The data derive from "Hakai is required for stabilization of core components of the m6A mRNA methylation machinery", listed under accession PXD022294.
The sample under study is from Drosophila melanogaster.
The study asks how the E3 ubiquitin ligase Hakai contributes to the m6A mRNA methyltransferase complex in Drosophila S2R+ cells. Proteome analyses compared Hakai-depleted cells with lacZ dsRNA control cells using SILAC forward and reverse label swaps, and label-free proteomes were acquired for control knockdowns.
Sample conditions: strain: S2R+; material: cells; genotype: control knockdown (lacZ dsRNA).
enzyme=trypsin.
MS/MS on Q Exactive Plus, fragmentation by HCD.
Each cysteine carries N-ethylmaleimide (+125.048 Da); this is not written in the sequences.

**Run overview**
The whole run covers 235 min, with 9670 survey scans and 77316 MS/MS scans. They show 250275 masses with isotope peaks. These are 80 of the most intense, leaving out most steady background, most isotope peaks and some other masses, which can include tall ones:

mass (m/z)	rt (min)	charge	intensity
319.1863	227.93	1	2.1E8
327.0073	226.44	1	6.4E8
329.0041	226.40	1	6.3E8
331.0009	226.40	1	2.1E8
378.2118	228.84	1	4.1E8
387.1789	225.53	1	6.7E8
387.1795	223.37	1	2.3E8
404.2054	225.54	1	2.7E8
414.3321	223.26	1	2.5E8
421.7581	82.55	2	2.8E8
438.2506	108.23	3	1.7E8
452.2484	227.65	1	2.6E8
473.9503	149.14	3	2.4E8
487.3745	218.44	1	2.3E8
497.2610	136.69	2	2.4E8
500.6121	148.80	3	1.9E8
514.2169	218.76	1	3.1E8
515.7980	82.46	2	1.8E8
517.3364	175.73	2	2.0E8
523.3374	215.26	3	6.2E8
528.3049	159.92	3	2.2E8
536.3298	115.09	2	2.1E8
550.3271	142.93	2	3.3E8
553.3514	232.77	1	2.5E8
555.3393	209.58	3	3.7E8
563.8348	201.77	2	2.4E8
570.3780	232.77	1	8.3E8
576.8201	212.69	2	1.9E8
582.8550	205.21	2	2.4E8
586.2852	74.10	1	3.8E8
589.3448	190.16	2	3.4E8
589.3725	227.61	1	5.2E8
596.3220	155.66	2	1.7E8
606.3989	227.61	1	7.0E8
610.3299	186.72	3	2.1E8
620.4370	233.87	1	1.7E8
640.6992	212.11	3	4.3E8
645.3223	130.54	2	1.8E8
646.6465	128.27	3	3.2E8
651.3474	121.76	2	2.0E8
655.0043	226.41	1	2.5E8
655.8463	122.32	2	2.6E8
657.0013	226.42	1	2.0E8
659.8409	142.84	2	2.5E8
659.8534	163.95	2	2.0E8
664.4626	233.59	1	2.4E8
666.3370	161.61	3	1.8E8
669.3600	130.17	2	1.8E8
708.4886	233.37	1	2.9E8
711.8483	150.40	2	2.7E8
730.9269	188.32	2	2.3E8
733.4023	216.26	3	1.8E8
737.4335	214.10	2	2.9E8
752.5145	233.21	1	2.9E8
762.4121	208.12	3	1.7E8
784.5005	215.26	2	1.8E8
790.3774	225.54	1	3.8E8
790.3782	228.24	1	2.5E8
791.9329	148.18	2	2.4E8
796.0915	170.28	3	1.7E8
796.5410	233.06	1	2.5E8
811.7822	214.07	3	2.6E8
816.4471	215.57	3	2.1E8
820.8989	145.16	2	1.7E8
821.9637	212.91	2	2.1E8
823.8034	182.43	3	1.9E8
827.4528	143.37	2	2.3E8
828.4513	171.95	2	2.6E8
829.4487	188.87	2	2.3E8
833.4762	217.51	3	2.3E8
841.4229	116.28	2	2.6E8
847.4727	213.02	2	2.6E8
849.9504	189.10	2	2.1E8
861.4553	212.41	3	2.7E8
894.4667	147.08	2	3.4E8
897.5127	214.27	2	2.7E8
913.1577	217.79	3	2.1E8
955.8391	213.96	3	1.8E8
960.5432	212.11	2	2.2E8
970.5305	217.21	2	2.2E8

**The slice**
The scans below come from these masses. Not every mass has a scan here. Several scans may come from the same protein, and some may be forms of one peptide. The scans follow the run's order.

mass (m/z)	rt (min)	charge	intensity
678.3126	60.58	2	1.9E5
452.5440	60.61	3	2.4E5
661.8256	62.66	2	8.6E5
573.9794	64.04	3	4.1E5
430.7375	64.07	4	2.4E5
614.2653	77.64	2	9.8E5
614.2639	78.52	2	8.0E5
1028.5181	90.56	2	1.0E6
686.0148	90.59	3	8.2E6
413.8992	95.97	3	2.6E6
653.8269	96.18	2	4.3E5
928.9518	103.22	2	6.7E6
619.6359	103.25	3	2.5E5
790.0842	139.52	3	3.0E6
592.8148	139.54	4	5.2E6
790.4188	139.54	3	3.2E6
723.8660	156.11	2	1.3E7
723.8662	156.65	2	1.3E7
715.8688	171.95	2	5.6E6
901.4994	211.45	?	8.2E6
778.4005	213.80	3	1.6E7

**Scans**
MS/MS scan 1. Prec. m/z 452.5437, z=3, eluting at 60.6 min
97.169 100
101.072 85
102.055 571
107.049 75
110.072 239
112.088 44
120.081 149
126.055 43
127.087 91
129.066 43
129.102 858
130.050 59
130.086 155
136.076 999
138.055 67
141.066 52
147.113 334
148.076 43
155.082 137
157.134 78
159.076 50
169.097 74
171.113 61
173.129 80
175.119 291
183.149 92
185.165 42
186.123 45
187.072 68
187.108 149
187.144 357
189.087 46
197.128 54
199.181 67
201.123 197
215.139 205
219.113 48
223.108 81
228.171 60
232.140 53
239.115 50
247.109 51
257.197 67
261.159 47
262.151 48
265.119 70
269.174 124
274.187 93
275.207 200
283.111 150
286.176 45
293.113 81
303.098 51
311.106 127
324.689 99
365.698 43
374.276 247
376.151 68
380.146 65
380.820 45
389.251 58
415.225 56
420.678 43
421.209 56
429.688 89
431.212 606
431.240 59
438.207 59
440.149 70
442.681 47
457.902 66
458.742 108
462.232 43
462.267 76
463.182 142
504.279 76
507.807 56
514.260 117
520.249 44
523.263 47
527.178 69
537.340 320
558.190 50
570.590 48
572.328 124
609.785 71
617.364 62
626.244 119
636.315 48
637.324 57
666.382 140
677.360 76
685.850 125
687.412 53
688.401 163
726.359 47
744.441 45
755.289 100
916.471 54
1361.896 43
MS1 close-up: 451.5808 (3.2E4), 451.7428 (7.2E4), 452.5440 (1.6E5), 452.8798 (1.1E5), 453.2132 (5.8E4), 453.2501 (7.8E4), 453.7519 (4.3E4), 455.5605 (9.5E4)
Fragment matches:
  102.055 immonium E
  129.102 y1-18
  130.086 y1-17
  136.076 immonium Y
  147.113 y1
  247.109 b2-64
  257.197 y2-18
  269.174 y4^2
  275.207 y2
  283.111 a2
  311.106 b2
  324.689 y5-18^2
  374.276 y3
  376.151 b3-64
  380.146 internal YES
  415.225 y6^2
  431.212 precursor-64^3
  440.149 b3
  458.742 y7^2
  463.182 b4-64
  514.260 y8-18^2
  523.263 y8^2
  527.178 b4
  537.340 y4
  626.244 b5-64
  666.382 y5
  755.289 b6-64
  916.471 y7
First choice: M(ox)YESYEYVKK (99%)

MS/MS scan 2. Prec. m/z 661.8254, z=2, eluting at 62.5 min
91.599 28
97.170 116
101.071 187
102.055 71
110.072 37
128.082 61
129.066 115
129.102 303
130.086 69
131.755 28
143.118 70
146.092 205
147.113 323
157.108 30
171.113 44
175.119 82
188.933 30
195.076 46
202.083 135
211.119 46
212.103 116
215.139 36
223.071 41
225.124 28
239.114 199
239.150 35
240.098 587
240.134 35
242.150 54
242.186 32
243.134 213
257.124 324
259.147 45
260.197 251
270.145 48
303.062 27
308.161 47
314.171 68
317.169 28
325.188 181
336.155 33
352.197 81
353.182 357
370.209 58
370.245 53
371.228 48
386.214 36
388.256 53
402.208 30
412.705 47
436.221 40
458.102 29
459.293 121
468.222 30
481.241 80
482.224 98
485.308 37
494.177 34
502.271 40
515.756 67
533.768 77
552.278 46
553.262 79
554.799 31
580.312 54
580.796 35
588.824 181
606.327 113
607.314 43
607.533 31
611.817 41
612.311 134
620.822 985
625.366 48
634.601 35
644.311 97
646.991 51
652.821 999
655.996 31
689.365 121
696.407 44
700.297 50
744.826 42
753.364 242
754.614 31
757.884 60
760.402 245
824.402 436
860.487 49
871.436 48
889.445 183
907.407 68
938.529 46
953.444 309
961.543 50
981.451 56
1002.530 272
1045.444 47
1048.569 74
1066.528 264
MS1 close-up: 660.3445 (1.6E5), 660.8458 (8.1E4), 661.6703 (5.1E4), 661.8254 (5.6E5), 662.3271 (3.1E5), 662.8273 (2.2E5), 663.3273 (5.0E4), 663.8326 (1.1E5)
Fragment matches:
  101.071 a1
  102.055 immonium E
  129.102 y1-18
  130.086 y1-17
  147.113 y1
  215.139 internal LE-28
  225.124 internal LE-18
  239.114 b2-18
  240.098 b2-17
  242.150 internal QL
  242.186 y2-18
  243.134 internal LE
  257.124 b2
  260.197 y2
  314.171 internal LEA
  352.197 b3-18
  353.182 b3-17
  370.209 b3
  370.245 y3-18
  371.228 y3-17
  388.256 y3
  412.705 y7^2
  459.293 y4
  468.222 y8-18^2
  481.241 b4-18
  482.224 b4-17
  494.177 internal M(ox)M(ox)AQ
  533.768 y9^2
  552.278 b5-18
  553.262 b5-17
  606.327 y5
  652.821 precursor-18^2
  689.365 y6-64
  700.297 b6-17
  753.364 y6
  760.402 y7-64
  824.402 y7
  889.445 y8-64
  953.444 y8
  1002.530 y9-64
  1045.444 b9-18
  1066.528 y9
First choice: QQLEAM(ox)M(ox)AQLK (99%)

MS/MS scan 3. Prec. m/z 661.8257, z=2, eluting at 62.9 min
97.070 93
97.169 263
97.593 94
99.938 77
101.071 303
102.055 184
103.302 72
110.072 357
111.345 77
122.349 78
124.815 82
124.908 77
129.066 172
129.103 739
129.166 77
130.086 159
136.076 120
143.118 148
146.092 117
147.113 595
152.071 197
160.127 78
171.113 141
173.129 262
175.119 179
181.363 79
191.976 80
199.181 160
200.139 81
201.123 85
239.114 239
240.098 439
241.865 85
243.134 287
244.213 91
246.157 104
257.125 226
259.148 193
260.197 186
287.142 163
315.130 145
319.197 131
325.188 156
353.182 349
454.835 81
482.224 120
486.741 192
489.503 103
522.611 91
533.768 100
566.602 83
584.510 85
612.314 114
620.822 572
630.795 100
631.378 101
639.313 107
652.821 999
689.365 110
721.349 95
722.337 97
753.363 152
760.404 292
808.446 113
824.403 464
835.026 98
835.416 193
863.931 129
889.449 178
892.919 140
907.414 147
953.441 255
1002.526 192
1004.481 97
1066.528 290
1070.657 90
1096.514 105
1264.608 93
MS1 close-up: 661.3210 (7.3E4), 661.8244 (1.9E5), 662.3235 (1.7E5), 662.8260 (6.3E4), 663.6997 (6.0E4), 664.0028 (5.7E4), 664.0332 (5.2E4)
The same precursor as scan 2 and at about the same time. The peaks in common include that scan's b2, y1, y2, y6, y7, y8, y9 and y9^2.
Fragment matches:
  101.071 a1
  102.055 immonium E
  129.103 y1-18
  130.086 y1-17
  147.113 y1
  239.114 b2-18
  240.098 b2-17
  257.125 b2
  260.197 y2
  353.182 b3-17
  482.224 b4-17
  533.768 y9^2
  652.821 precursor-18^2
  689.365 y6-64
  753.363 y6
  760.404 y7-64
  824.403 y7
  889.449 y8-64
  953.441 y8
  1002.526 y9-64
  1066.528 y9
First choice: QQLEAM(ox)M(ox)AQLK (99%)

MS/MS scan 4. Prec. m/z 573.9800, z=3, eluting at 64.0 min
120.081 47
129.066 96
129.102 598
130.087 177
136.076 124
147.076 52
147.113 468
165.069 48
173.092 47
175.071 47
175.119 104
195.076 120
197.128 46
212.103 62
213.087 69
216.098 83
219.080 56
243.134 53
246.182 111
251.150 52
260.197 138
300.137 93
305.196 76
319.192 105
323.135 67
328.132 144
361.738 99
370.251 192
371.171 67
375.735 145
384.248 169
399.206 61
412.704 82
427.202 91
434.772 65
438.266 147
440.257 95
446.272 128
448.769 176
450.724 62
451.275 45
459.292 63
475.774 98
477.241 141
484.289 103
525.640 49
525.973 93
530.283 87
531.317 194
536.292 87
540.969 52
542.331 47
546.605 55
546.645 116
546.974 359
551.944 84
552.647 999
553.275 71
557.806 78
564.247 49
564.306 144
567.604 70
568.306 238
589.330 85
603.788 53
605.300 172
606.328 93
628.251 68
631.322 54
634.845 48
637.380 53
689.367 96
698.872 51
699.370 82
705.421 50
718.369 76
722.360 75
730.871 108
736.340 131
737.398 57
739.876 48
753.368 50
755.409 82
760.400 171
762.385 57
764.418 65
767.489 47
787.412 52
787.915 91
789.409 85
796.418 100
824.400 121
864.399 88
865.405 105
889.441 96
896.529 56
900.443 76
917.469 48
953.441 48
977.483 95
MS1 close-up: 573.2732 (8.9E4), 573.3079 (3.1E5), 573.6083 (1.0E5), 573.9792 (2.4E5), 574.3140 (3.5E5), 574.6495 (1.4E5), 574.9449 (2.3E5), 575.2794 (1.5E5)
Compared with scan 3, the neutral mass is about 397.28 Da heavier. The peaks in common include scan 3's y1, y2, y6, y7 and y8.
Fragment matches:
  129.102 y1-18
  130.087 y1-17
  147.113 y1
  260.197 y2
  319.192 b5-17^2
  375.735 b6-17^2
  384.248 b6^2
  412.704 y7^2
  440.257 b7-17^2
  448.769 b7^2
  459.292 y4
  475.774 b8-17^2
  484.289 b8^2
  542.331 y5-64
  552.647 precursor-64^3
  557.806 b9^2
  568.306 precursor-17^3
  606.328 y5
  631.322 b10^2
  637.380 b5-17
  689.367 y6-64
  722.360 b12-17^2
  730.871 b12^2
  736.340 y6-17
  739.876 y12^2
  753.368 y6
  760.400 y7-64
  764.418 y13-64^2
  767.489 b6
  787.412 b13^2
  787.915 b13^2 iso1
  796.418 y13^2
  824.400 y7
  889.441 y8-64
  896.529 b7
  953.441 y8
First choice: KLRQQLEAM(ox)M(ox)AQLK (99%)

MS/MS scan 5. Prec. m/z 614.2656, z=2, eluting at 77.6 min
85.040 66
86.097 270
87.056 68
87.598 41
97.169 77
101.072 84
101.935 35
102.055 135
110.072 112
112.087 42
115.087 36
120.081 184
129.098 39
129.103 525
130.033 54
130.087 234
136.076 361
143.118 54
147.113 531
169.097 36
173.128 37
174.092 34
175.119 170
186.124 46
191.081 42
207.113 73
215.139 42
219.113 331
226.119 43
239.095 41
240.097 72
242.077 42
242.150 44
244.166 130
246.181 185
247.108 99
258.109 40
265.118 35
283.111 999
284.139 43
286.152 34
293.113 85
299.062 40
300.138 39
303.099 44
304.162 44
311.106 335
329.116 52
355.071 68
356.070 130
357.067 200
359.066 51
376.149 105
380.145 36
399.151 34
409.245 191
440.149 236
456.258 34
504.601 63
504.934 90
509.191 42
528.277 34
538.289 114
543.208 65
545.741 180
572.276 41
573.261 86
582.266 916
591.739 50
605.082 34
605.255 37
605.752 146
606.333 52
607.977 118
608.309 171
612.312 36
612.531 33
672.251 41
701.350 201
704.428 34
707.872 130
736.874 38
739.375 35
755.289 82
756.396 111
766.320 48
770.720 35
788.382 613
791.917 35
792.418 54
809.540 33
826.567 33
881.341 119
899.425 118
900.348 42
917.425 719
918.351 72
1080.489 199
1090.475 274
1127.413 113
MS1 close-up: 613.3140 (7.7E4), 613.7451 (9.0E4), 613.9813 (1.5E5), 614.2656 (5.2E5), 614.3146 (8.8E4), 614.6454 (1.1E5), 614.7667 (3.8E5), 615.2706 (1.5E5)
Compared with scan 1, this peptide measures about 128.09 Da lighter. The peaks in common include scan 1's b2, b3 and y1. Shifted by that mass: scan 1's y3 to 246.181 (y2 here), y4 to 409.245 (y3 here), y5 to 538.289 (y4 here), y7 to 788.382 (y6 here).
Fragment matches:
  102.055 immonium E
  129.103 y1-18
  130.087 y1-17
  136.076 immonium Y
  147.113 y1
  246.181 y2
  247.108 b2-64
  265.118 internal YE-28
  283.111 a2
  293.113 internal YE
  311.106 b2
  376.149 b3-64
  380.145 internal YES
  409.245 y3
  440.149 b3
  509.191 internal ESYE
  538.289 y4
  543.208 internal YESY
  582.266 precursor-64^2
  605.255 precursor-18^2
  605.752 precursor-17^2
  701.350 y5
  755.289 b6-64
  788.382 y6
  917.425 y7
  918.351 b7-64
  1080.489 y8
First choice: M(ox)YESYEYVK (99%)

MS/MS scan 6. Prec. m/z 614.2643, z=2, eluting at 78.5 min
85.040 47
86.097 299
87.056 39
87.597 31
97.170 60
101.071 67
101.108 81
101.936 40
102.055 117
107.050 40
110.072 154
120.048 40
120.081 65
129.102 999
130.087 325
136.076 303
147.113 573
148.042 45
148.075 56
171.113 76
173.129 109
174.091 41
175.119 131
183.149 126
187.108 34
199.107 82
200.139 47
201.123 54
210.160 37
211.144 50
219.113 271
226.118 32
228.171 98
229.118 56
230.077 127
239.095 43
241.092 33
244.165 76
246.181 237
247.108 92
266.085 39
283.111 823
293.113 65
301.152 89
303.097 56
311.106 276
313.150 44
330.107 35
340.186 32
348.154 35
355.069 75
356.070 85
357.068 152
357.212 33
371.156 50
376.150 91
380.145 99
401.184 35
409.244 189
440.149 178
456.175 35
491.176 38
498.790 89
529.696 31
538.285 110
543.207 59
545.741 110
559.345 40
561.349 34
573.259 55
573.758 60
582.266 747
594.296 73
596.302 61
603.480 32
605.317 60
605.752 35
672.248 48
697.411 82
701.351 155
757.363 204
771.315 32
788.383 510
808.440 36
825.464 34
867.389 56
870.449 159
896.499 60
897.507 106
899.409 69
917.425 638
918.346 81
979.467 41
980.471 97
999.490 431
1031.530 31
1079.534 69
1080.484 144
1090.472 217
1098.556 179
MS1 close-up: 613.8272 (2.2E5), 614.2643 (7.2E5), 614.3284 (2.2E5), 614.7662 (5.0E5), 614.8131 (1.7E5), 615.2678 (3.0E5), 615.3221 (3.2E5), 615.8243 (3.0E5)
Same precursor as scan 5. Recurring here: that scan's y1, y2, y3, y4, y5, y6, y7 and y8.
Fragment matches:
  101.108 immonium K
  102.055 immonium E
  120.048 a1
  129.102 y1-18
  130.087 y1-17
  136.076 immonium Y
  147.113 y1
  246.181 y2
  247.108 b2-64
  283.111 a2
  311.106 b2
  376.150 b3-64
  380.145 internal YES
  409.244 y3
  440.149 b3
  456.175 internal YEY
  538.285 y4
  543.207 internal YESY
  582.266 precursor-64^2
  605.752 precursor-17^2
  701.351 y5
  788.383 y6
  899.409 y7-18
  917.425 y7
  918.346 b7-64
  1080.484 y8
First choice: M(ox)YESYEYVK (99%)
Likely co-fragmented peptide: KVEIYNYAAR, charge 2, m/z 613.83; its peaks: y1 175.119, b2 228.171, b3 357.212, y5 594.296, y6 757.363, y7 870.449, y8 999.490, y9 1098.556

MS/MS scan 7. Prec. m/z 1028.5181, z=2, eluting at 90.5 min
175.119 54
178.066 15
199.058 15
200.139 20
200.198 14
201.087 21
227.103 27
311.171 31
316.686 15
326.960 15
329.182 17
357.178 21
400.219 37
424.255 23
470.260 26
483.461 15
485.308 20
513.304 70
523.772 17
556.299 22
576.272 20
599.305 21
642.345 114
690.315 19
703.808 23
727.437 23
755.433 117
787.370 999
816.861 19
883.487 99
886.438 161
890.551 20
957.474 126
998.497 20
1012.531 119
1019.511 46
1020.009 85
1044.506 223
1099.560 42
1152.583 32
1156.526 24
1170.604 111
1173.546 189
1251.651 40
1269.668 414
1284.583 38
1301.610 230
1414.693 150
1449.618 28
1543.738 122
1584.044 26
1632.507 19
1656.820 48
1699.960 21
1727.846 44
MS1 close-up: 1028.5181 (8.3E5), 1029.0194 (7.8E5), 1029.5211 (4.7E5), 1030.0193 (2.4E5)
Fragment matches:
  175.119 y1
  200.139 b2
  201.087 internal EA
  311.171 b3-18
  329.182 b3
  400.219 b4
  485.308 a5
  513.304 b5
  576.272 y5
  642.345 b6
  690.315 y6
  727.437 a7
  755.433 b7
  787.370 y7
  883.487 b8
  886.438 y8
  957.474 y9
  1012.531 b9
  1019.511 precursor-18^2
  1020.009 precursor-17^2
  1044.506 y10
  1099.560 b10
  1152.583 b11-18
  1156.526 y11-17
  1170.604 b11
  1173.546 y11
  1251.651 b12-18
  1269.668 b12
  1284.583 y12-17
  1301.610 y12
  1414.693 y13
  1543.738 y14
  1656.820 y15
  1727.846 y16
First choice: AKEALELQESAVPNNSAER (99%)

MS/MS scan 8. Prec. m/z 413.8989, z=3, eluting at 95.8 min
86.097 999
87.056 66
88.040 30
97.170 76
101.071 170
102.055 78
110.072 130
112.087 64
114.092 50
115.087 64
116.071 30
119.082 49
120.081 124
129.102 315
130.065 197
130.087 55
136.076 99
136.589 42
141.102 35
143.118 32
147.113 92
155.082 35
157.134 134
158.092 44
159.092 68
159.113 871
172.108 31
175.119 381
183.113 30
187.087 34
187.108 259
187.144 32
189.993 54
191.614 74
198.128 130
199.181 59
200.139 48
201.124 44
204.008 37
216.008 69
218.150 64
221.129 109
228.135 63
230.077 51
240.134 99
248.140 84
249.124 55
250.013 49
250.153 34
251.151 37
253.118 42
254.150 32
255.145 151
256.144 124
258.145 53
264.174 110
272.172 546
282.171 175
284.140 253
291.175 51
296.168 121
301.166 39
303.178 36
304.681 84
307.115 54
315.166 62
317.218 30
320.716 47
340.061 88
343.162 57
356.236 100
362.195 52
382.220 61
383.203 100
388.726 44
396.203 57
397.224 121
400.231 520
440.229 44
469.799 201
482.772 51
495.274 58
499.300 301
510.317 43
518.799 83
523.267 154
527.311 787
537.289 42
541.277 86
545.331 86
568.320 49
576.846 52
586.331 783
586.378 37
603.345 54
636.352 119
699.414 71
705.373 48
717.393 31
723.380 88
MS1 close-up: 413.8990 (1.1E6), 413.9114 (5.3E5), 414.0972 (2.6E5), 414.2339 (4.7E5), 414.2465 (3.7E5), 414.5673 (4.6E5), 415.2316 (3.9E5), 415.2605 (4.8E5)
Fragment matches:
  86.097 immonium L/I
  101.071 immonium Q
  102.055 a1
  112.087 immonium R-17
  136.589 y2^2
  158.092 y1-17
  159.092 immonium W
  175.119 y1
  240.134 b2-18
  250.153 y4^2
  255.145 y2-17
  258.145 b2
  272.172 y2
  315.166 internal SVQ
  362.195 b6-18^2
  382.220 y3-18
  383.203 y3-17
  397.224 internal PWL
  400.231 y3
  482.772 y8-18^2
  499.300 y4
  523.267 b4-18
  541.277 b4
  568.320 y5-18
  586.331 y5
  636.352 b5-18
  699.414 y6
  723.380 b6-18
First choice: EKPWLSVQPR (99%)

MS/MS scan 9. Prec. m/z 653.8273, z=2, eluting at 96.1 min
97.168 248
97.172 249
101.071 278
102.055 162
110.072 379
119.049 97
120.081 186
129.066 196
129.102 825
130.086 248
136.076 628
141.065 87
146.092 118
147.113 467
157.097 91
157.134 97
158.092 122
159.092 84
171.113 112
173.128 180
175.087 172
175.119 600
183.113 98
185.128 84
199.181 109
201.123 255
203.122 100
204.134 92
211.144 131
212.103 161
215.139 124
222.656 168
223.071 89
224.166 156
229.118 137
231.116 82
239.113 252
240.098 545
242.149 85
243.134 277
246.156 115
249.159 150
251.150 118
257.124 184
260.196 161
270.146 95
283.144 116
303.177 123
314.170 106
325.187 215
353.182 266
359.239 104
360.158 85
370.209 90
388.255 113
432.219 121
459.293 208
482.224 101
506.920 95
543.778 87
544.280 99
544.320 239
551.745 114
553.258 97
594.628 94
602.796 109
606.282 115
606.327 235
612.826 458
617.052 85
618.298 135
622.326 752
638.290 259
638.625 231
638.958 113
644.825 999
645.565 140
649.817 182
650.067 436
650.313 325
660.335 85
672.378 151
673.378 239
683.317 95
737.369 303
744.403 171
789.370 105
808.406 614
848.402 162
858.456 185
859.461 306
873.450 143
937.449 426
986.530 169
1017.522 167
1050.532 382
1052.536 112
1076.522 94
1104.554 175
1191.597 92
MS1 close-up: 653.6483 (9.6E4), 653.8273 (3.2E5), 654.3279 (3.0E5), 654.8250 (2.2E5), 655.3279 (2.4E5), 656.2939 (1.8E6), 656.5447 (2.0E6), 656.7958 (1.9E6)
Against scan 2, the neutral mass is about 16.00 Da lighter. The peaks in common include scan 2's b2, b3, y1, y2, y3, y4 and y5. Moved by the same mass: that scan's y6 to 737.369, y7 to 808.406, y8 to 937.449, y9 to 1050.532.
Fragment matches:
  101.071 a1
  102.055 immonium E
  129.102 y1-18
  130.086 y1-17
  147.113 y1
  239.113 b2-18
  240.098 b2-17
  257.124 b2
  260.196 y2
  314.170 internal LEA
  353.182 b3-17
  370.209 b3
  388.255 y3
  459.293 y4
  482.224 b4-17
  553.258 b5-17
  606.327 y5
  644.825 precursor-18^2
  683.317 b6-18
  737.369 y6
  744.403 y7-64
  808.406 y7
  873.450 y8-64
  937.449 y8
  986.530 y9-64
  1050.532 y9
First choice: QQLEAMM(ox)AQLK (99%)

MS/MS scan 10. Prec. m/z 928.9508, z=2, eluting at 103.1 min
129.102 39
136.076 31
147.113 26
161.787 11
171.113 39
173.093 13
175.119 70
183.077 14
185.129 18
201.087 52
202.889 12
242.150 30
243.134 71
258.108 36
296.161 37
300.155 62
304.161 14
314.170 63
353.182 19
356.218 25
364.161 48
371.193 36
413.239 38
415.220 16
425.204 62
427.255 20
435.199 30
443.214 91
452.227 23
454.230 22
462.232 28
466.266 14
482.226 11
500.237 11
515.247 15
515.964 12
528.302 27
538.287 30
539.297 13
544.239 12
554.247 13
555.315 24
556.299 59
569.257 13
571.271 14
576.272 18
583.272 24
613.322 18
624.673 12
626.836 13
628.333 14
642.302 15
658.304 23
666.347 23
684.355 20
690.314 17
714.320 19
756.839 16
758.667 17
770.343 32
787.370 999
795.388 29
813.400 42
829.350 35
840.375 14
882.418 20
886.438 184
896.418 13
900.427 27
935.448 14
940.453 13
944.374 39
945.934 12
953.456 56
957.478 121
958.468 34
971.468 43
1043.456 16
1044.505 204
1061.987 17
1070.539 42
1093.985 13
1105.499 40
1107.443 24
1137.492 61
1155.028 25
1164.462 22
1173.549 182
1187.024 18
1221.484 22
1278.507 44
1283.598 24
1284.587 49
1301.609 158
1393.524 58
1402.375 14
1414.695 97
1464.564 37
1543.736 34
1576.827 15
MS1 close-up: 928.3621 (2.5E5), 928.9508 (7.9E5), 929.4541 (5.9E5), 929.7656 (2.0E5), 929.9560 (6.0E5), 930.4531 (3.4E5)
Compared with scan 7, the neutral mass is about 199.13 Da lighter. Shared peaks include that scan's y7, y8, y9, y10, y11, y12, y13 and y14. Moved by the same mass: that scan's b4 to 201.087 (b2 here), b5 to 314.170 (b3 here), b6 to 443.214 (b4 here), b7 to 556.299 (b5 here), b8 to 684.355 (b6 here).
Fragment matches:
  171.113 internal AV
  173.093 a2
  175.119 y1
  183.077 b2-18
  185.129 internal AL
  201.087 b2
  242.150 internal LQ
  243.134 internal LE
  258.108 internal QE
  296.161 b3-18
  304.161 y2
  314.170 b3
  353.182 internal ELQ-18
  356.218 internal LEL
  371.193 internal ELQ
  415.220 a4
  425.204 b4-18
  427.255 internal ALEL
  443.214 b4
  462.232 y4
  500.237 internal ELQE
  528.302 a5
  538.287 b5-18
  556.299 b5
  576.272 y5
  642.302 y12-18^2
  666.347 b6-18
  684.355 b6
  690.314 y6
  770.343 y7-17
  787.370 y7
  795.388 b7-18
  813.400 b7
  882.418 b8-18
  886.438 y8
  900.427 b8
  940.453 y9-17
  953.456 b9-18
  957.478 y9
  971.468 b9
  1044.505 y10
  1070.539 b10
  1173.549 y11
  1283.598 y12-18
  1284.587 y12-17
  1301.609 y12
  1414.695 y13
  1543.736 y14
First choice: EALELQESAVPNNSAER (99%)

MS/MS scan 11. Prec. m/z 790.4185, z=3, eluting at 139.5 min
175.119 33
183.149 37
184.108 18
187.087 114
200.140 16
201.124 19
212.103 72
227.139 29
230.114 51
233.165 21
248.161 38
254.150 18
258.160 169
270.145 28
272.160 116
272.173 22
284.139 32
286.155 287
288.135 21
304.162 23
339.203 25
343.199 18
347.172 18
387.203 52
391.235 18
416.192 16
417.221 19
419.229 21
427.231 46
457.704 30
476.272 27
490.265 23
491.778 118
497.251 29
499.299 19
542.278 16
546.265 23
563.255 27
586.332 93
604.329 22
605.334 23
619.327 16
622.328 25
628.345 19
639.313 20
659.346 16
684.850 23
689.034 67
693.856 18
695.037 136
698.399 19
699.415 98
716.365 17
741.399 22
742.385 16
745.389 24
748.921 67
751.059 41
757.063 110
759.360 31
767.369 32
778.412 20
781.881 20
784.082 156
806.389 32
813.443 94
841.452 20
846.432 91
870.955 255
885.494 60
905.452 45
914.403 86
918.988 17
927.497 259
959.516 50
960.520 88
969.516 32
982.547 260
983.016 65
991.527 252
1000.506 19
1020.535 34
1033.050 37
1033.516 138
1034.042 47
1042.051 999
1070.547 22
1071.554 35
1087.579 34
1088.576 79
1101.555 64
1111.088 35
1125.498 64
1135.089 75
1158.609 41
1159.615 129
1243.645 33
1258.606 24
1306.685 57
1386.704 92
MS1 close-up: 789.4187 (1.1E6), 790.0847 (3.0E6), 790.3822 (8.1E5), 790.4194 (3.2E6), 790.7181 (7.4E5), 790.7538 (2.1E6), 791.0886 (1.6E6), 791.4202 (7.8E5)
Fragment matches:
  175.119 y1
  201.124 internal LS
  212.103 internal TQ-18
  230.114 internal TQ
  258.160 a2
  272.173 y2
  284.139 internal PW
  286.155 b2
  288.135 internal WT
  343.199 internal TQI
  387.203 b3
  416.192 internal WTQ
  491.778 y8^2
  497.251 b4-18
  499.299 y4
  586.332 y5
  628.345 b5
  684.850 b11-18^2
  693.856 b11^2
  695.037 y17^3
  698.399 y11^2
  699.415 y6
  742.385 b12^2
  748.921 y12^2
  757.063 y18^3
  784.082 precursor-18^3
  813.443 y13^2
  870.955 y14^2
  885.494 y7
  918.988 y15-17^2
  927.497 y15^2
  982.547 y8
  983.016 y16-17^2
  991.527 y16^2
  1033.050 y17-18^2
  1042.051 y17^2
  1135.089 y18^2
  1258.606 b10
  1386.704 b11
First choice: VWTQIDETREKPWLSVQPR selected as M+1 (99%)

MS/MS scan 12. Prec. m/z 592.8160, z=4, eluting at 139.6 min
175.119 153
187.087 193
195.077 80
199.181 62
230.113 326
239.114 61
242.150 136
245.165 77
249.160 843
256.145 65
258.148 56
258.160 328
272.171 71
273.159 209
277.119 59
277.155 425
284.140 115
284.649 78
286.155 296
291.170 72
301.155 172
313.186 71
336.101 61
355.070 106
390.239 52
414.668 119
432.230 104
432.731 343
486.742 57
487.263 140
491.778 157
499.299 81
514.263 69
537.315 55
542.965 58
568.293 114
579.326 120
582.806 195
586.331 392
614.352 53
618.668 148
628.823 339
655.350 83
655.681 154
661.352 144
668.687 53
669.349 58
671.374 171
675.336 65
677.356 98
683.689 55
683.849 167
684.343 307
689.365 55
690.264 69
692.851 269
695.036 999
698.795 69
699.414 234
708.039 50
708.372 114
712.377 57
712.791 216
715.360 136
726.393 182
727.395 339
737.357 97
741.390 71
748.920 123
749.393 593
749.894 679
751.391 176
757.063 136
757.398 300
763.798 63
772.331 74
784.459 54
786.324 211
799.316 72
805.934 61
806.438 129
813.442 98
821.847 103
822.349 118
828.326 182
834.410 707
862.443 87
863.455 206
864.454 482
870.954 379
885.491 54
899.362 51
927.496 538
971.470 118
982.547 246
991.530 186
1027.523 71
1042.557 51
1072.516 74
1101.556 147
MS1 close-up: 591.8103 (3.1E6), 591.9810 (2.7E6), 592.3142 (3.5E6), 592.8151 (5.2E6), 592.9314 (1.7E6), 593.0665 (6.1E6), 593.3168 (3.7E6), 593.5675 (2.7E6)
Relative to scan 8, this peptide measures about 1128.56 Da heavier. Recurring here: that scan's y1, y2, y4, y5 and y6.
Fragment matches:
  175.119 y1
  258.160 a2
  272.171 y2
  286.155 b2
  491.778 y8^2
  499.299 y4
  586.331 y5
  618.668 y15^3
  661.352 y16^3
  695.036 y17^3
  699.414 y6
  748.920 y12^2
  757.063 y18^3
  757.398 y18^3 iso1
  813.442 y13^2
  862.443 y14-17^2
  870.954 y14^2
  885.491 y7
  927.496 y15^2
  982.547 y8
  991.530 y16^2
First choice: VWTQIDETREKPWLSVQPR (99%)
Likely co-fragmented peptide: YLLQALTHPSYPTNR, charge 3, m/z 591.98; its peaks: b2 277.155, b3 390.239, y4 487.263, y6 737.357, y7 834.410, y8 971.470, y9 1072.516

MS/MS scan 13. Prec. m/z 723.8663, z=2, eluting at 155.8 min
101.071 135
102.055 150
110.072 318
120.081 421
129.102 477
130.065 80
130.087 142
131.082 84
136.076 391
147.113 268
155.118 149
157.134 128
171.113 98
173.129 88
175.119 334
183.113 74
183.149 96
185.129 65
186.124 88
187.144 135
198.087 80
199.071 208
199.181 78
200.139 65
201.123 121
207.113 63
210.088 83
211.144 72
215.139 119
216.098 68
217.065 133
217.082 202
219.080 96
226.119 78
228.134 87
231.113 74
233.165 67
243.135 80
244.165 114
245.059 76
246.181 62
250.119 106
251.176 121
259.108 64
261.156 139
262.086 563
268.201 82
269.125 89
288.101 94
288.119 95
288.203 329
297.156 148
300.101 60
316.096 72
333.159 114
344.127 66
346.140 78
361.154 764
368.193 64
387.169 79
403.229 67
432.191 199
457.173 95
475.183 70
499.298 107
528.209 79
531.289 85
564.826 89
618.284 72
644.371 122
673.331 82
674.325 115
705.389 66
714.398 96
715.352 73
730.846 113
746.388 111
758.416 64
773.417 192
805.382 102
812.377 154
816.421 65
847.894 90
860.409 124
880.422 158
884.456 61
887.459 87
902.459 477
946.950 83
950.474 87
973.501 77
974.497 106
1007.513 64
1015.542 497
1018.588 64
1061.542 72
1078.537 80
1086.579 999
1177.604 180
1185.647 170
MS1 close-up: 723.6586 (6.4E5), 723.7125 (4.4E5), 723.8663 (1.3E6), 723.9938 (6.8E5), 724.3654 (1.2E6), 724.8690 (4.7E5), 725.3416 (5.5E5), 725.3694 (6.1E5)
Fragment matches:
  101.071 immonium Q
  102.055 immonium E
  175.119 y1
  198.087 b2-64
  245.059 b2-17
  262.086 b2
  288.203 y2
  297.156 b3-64
  333.159 a3
  344.127 b3-17
  361.154 b3
  368.193 b4-64
  403.229 y3
  432.191 b4
  531.289 y4
  644.371 y5
  674.325 b6
  715.352 precursor-17^2
  773.417 y6
  884.456 y7-18
  902.459 y7
  1015.542 y8
  1086.579 y9
  1185.647 y10
First choice: M(ox)NVALEELQDLR (99%)

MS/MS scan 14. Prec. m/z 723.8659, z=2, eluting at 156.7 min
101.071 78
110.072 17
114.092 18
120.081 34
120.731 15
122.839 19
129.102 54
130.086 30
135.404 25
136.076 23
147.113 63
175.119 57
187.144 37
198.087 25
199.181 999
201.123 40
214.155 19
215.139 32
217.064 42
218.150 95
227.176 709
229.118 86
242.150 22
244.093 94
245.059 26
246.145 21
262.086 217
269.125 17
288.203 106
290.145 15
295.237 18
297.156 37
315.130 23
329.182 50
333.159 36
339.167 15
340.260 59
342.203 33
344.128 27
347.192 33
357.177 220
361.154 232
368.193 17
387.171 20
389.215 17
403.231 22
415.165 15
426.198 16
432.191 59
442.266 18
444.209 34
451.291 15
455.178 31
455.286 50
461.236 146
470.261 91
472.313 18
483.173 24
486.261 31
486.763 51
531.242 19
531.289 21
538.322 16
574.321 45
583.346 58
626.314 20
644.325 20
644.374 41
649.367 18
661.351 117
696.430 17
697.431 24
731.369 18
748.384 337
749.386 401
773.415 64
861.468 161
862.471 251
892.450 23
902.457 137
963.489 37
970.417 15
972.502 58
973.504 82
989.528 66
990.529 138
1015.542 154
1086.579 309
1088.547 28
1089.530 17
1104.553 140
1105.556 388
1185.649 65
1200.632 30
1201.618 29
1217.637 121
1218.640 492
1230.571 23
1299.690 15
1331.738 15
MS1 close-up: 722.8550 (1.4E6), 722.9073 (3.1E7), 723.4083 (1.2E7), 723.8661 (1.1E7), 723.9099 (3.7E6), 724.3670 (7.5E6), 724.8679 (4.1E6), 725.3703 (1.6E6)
Same precursor as scan 13. Recurring here: that scan's y3, y4, y5, y6, y7, y8, y9 and y10.
Fragment matches:
  101.071 immonium Q
  175.119 y1
  198.087 b2-64
  245.059 b2-17
  262.086 b2
  288.203 y2
  297.156 b3-64
  333.159 a3
  344.128 b3-17
  361.154 b3
  368.193 b4-64
  403.231 y3
  415.165 b4-17
  432.191 b4
  531.289 y4
  644.374 y5
  773.415 y6
  902.457 y7
  1015.542 y8
  1086.579 y9
  1185.649 y10
  1299.690 y11
First choice: M(ox)NVALEELQDLR (99%)

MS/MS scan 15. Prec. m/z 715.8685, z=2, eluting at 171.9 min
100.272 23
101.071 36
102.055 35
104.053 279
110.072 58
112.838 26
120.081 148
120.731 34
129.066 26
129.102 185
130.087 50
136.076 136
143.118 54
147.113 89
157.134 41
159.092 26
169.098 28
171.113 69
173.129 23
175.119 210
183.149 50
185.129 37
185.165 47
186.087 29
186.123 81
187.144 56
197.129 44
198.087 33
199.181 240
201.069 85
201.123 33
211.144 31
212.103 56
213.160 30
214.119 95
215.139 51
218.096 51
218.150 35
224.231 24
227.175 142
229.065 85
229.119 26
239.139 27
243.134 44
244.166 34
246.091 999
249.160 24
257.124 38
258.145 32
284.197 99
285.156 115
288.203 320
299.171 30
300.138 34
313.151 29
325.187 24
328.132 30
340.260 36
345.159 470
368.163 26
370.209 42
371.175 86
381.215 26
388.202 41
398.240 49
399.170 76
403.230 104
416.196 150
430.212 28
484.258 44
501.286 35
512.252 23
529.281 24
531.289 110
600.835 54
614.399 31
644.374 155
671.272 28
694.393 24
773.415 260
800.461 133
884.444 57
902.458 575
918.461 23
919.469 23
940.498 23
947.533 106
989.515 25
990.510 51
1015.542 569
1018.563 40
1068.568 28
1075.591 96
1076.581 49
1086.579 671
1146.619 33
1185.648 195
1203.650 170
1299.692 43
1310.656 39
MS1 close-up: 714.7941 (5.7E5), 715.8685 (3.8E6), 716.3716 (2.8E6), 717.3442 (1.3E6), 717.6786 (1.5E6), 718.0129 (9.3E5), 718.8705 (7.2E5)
Compared with scan 14, the neutral mass is about 15.99 Da lighter. The peaks in common include scan 14's y4, y5, y6, y7, y8, y9, y10 and y11. Moved by the same mass: that scan's b2 to 246.091, b3 to 345.159, b4 to 416.196.
Fragment matches:
  101.071 immonium Q
  102.055 immonium E
  104.053 immonium M
  143.118 internal VA-28
  157.134 internal AL-28
  171.113 internal VA
  175.119 y1
  185.129 internal AL
  186.123 internal NV-28
  201.123 internal DL-28
  214.119 internal NV
  215.139 internal LE-28
  218.096 a2
  229.065 b2-17
  229.119 internal DL
  243.134 internal LE
  246.091 b2
  285.156 internal NVA
  288.203 y2
  328.132 b3-17
  345.159 b3
  388.202 a4
  398.240 internal NVAL
  399.170 b4-17
  403.230 y3
  416.196 b4
  501.286 a5
  512.252 b5-17
  529.281 b5
  531.289 y4
  644.374 y5
  773.415 y6
  884.444 y7-18
  902.458 y7
  1015.542 y8
  1068.568 y9-18
  1086.579 y9
  1185.648 y10
  1299.692 y11
First choice: MNVALEELQDLR (99%)
Likely co-fragmented peptide: LIGAGAFGEVQLVR, charge 2, m/z 715.41; its peaks: b2 227.175, b3 284.197, y5 614.399, y7 800.461, y8 947.533, y9 1018.563, y10 1075.591, y12 1203.650

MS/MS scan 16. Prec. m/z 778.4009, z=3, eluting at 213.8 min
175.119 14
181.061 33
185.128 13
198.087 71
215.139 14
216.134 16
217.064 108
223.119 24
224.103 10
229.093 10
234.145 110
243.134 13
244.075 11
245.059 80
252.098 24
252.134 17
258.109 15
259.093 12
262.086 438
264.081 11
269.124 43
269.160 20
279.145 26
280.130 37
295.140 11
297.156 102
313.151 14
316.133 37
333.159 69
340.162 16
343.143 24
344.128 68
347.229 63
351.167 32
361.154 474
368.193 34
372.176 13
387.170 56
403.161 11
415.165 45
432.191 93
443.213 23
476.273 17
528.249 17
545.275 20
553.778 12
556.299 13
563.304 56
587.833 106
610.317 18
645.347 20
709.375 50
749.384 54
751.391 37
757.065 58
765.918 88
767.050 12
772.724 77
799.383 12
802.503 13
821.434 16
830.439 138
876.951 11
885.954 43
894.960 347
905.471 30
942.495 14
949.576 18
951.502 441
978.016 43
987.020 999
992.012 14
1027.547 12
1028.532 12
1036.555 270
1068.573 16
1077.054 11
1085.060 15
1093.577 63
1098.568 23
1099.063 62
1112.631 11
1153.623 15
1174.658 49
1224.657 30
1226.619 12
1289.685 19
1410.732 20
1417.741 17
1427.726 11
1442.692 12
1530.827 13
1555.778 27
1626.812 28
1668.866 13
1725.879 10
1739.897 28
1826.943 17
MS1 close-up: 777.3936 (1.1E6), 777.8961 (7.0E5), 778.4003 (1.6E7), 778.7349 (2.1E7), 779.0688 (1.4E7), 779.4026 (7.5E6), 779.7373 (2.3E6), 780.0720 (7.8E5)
Relative to scan 13, the neutral mass is about 886.46 Da heavier. The peaks in common include scan 13's b2, b3 and b4. Shifted by that mass: scan 13's y2 to 1174.658 (y10 here), y3 to 1289.685 (y11 here), y4 to 1417.741 (y12 here), y5 to 1530.827 (y13 here).
Fragment matches:
  185.128 internal AL
  198.087 b2-64
  215.139 internal LE-28
  216.134 y2-18
  234.145 y2
  243.134 internal LE
  244.075 b2-18
  245.059 b2-17
  259.093 internal EE
  262.086 b2
  297.156 b3-64
  333.159 a3
  343.143 b3-18
  344.128 b3-17
  347.229 y3
  361.154 b3
  368.193 b4-64
  372.176 internal LEE
  403.161 internal WSE
  415.165 b4-17
  432.191 b4
  443.213 internal ALEE
  476.273 y4
  528.249 b5-17
  545.275 b5
  563.304 y5
  587.833 y10^2
  610.317 b6-64
  645.347 y11^2
  709.375 y12^2
  749.384 y6
  757.065 precursor-64^3
  765.918 y13^2
  772.724 precursor-17^3
  821.434 y14-18^2
  830.439 y14^2
  885.954 b15^2
  894.960 y15^2
  905.471 y8
  942.495 y16-18^2
  951.502 y16^2
  978.016 y17-18^2
  987.020 y17^2
  1027.547 y18-18^2
  1036.555 y18^2
  1085.060 y19-17^2
  1093.577 y19^2
  1174.658 y10
  1289.685 y11
  1417.741 y12
  1530.827 y13
First choice: M(ox)NVALEELQDLRGVWSELSK (99%)

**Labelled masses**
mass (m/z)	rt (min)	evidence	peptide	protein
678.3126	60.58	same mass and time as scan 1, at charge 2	M(ox)YESYEYVKK	Dhc64C
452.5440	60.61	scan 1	M(ox)YESYEYVKK	Dhc64C
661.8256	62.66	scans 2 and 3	QQLEAM(ox)M(ox)AQLK	Dhc64C
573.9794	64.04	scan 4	KLRQQLEAM(ox)M(ox)AQLK	Dhc64C
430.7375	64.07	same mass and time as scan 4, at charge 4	KLRQQLEAM(ox)M(ox)AQLK	Dhc64C
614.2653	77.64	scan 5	M(ox)YESYEYVK	Dhc64C
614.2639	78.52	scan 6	M(ox)YESYEYVK	Dhc64C
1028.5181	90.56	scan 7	AKEALELQESAVPNNSAER	Dhc64C
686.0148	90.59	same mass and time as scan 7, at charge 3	AKEALELQESAVPNNSAER	Dhc64C
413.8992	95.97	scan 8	EKPWLSVQPR	Dhc64C
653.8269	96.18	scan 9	QQLEAMM(ox)AQLK	Dhc64C
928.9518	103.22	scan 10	EALELQESAVPNNSAER	Dhc64C
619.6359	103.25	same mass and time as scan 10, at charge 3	EALELQESAVPNNSAER	Dhc64C
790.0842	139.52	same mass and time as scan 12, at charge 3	VWTQIDETREKPWLSVQPR	Dhc64C
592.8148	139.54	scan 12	VWTQIDETREKPWLSVQPR	Dhc64C
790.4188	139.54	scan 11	VWTQIDETREKPWLSVQPR selected as M+1	Dhc64C
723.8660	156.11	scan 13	M(ox)NVALEELQDLR	Dhc64C
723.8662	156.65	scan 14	M(ox)NVALEELQDLR	Dhc64C
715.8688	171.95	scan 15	MNVALEELQDLR	Dhc64C
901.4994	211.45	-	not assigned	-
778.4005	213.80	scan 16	M(ox)NVALEELQDLRGVWSELSK	Dhc64C

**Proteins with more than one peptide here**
- Scans 1, 2, 3, 4, 5, 6, 7, 8, 9, 10, 11, 12, 13, 14, 15 and 16: 10 peptides of Dynein heavy chain, cytoplasmic (Dhc64C, P37276). These scans cover residues 1290-1361 and 1369-1378 of its 4639 residues.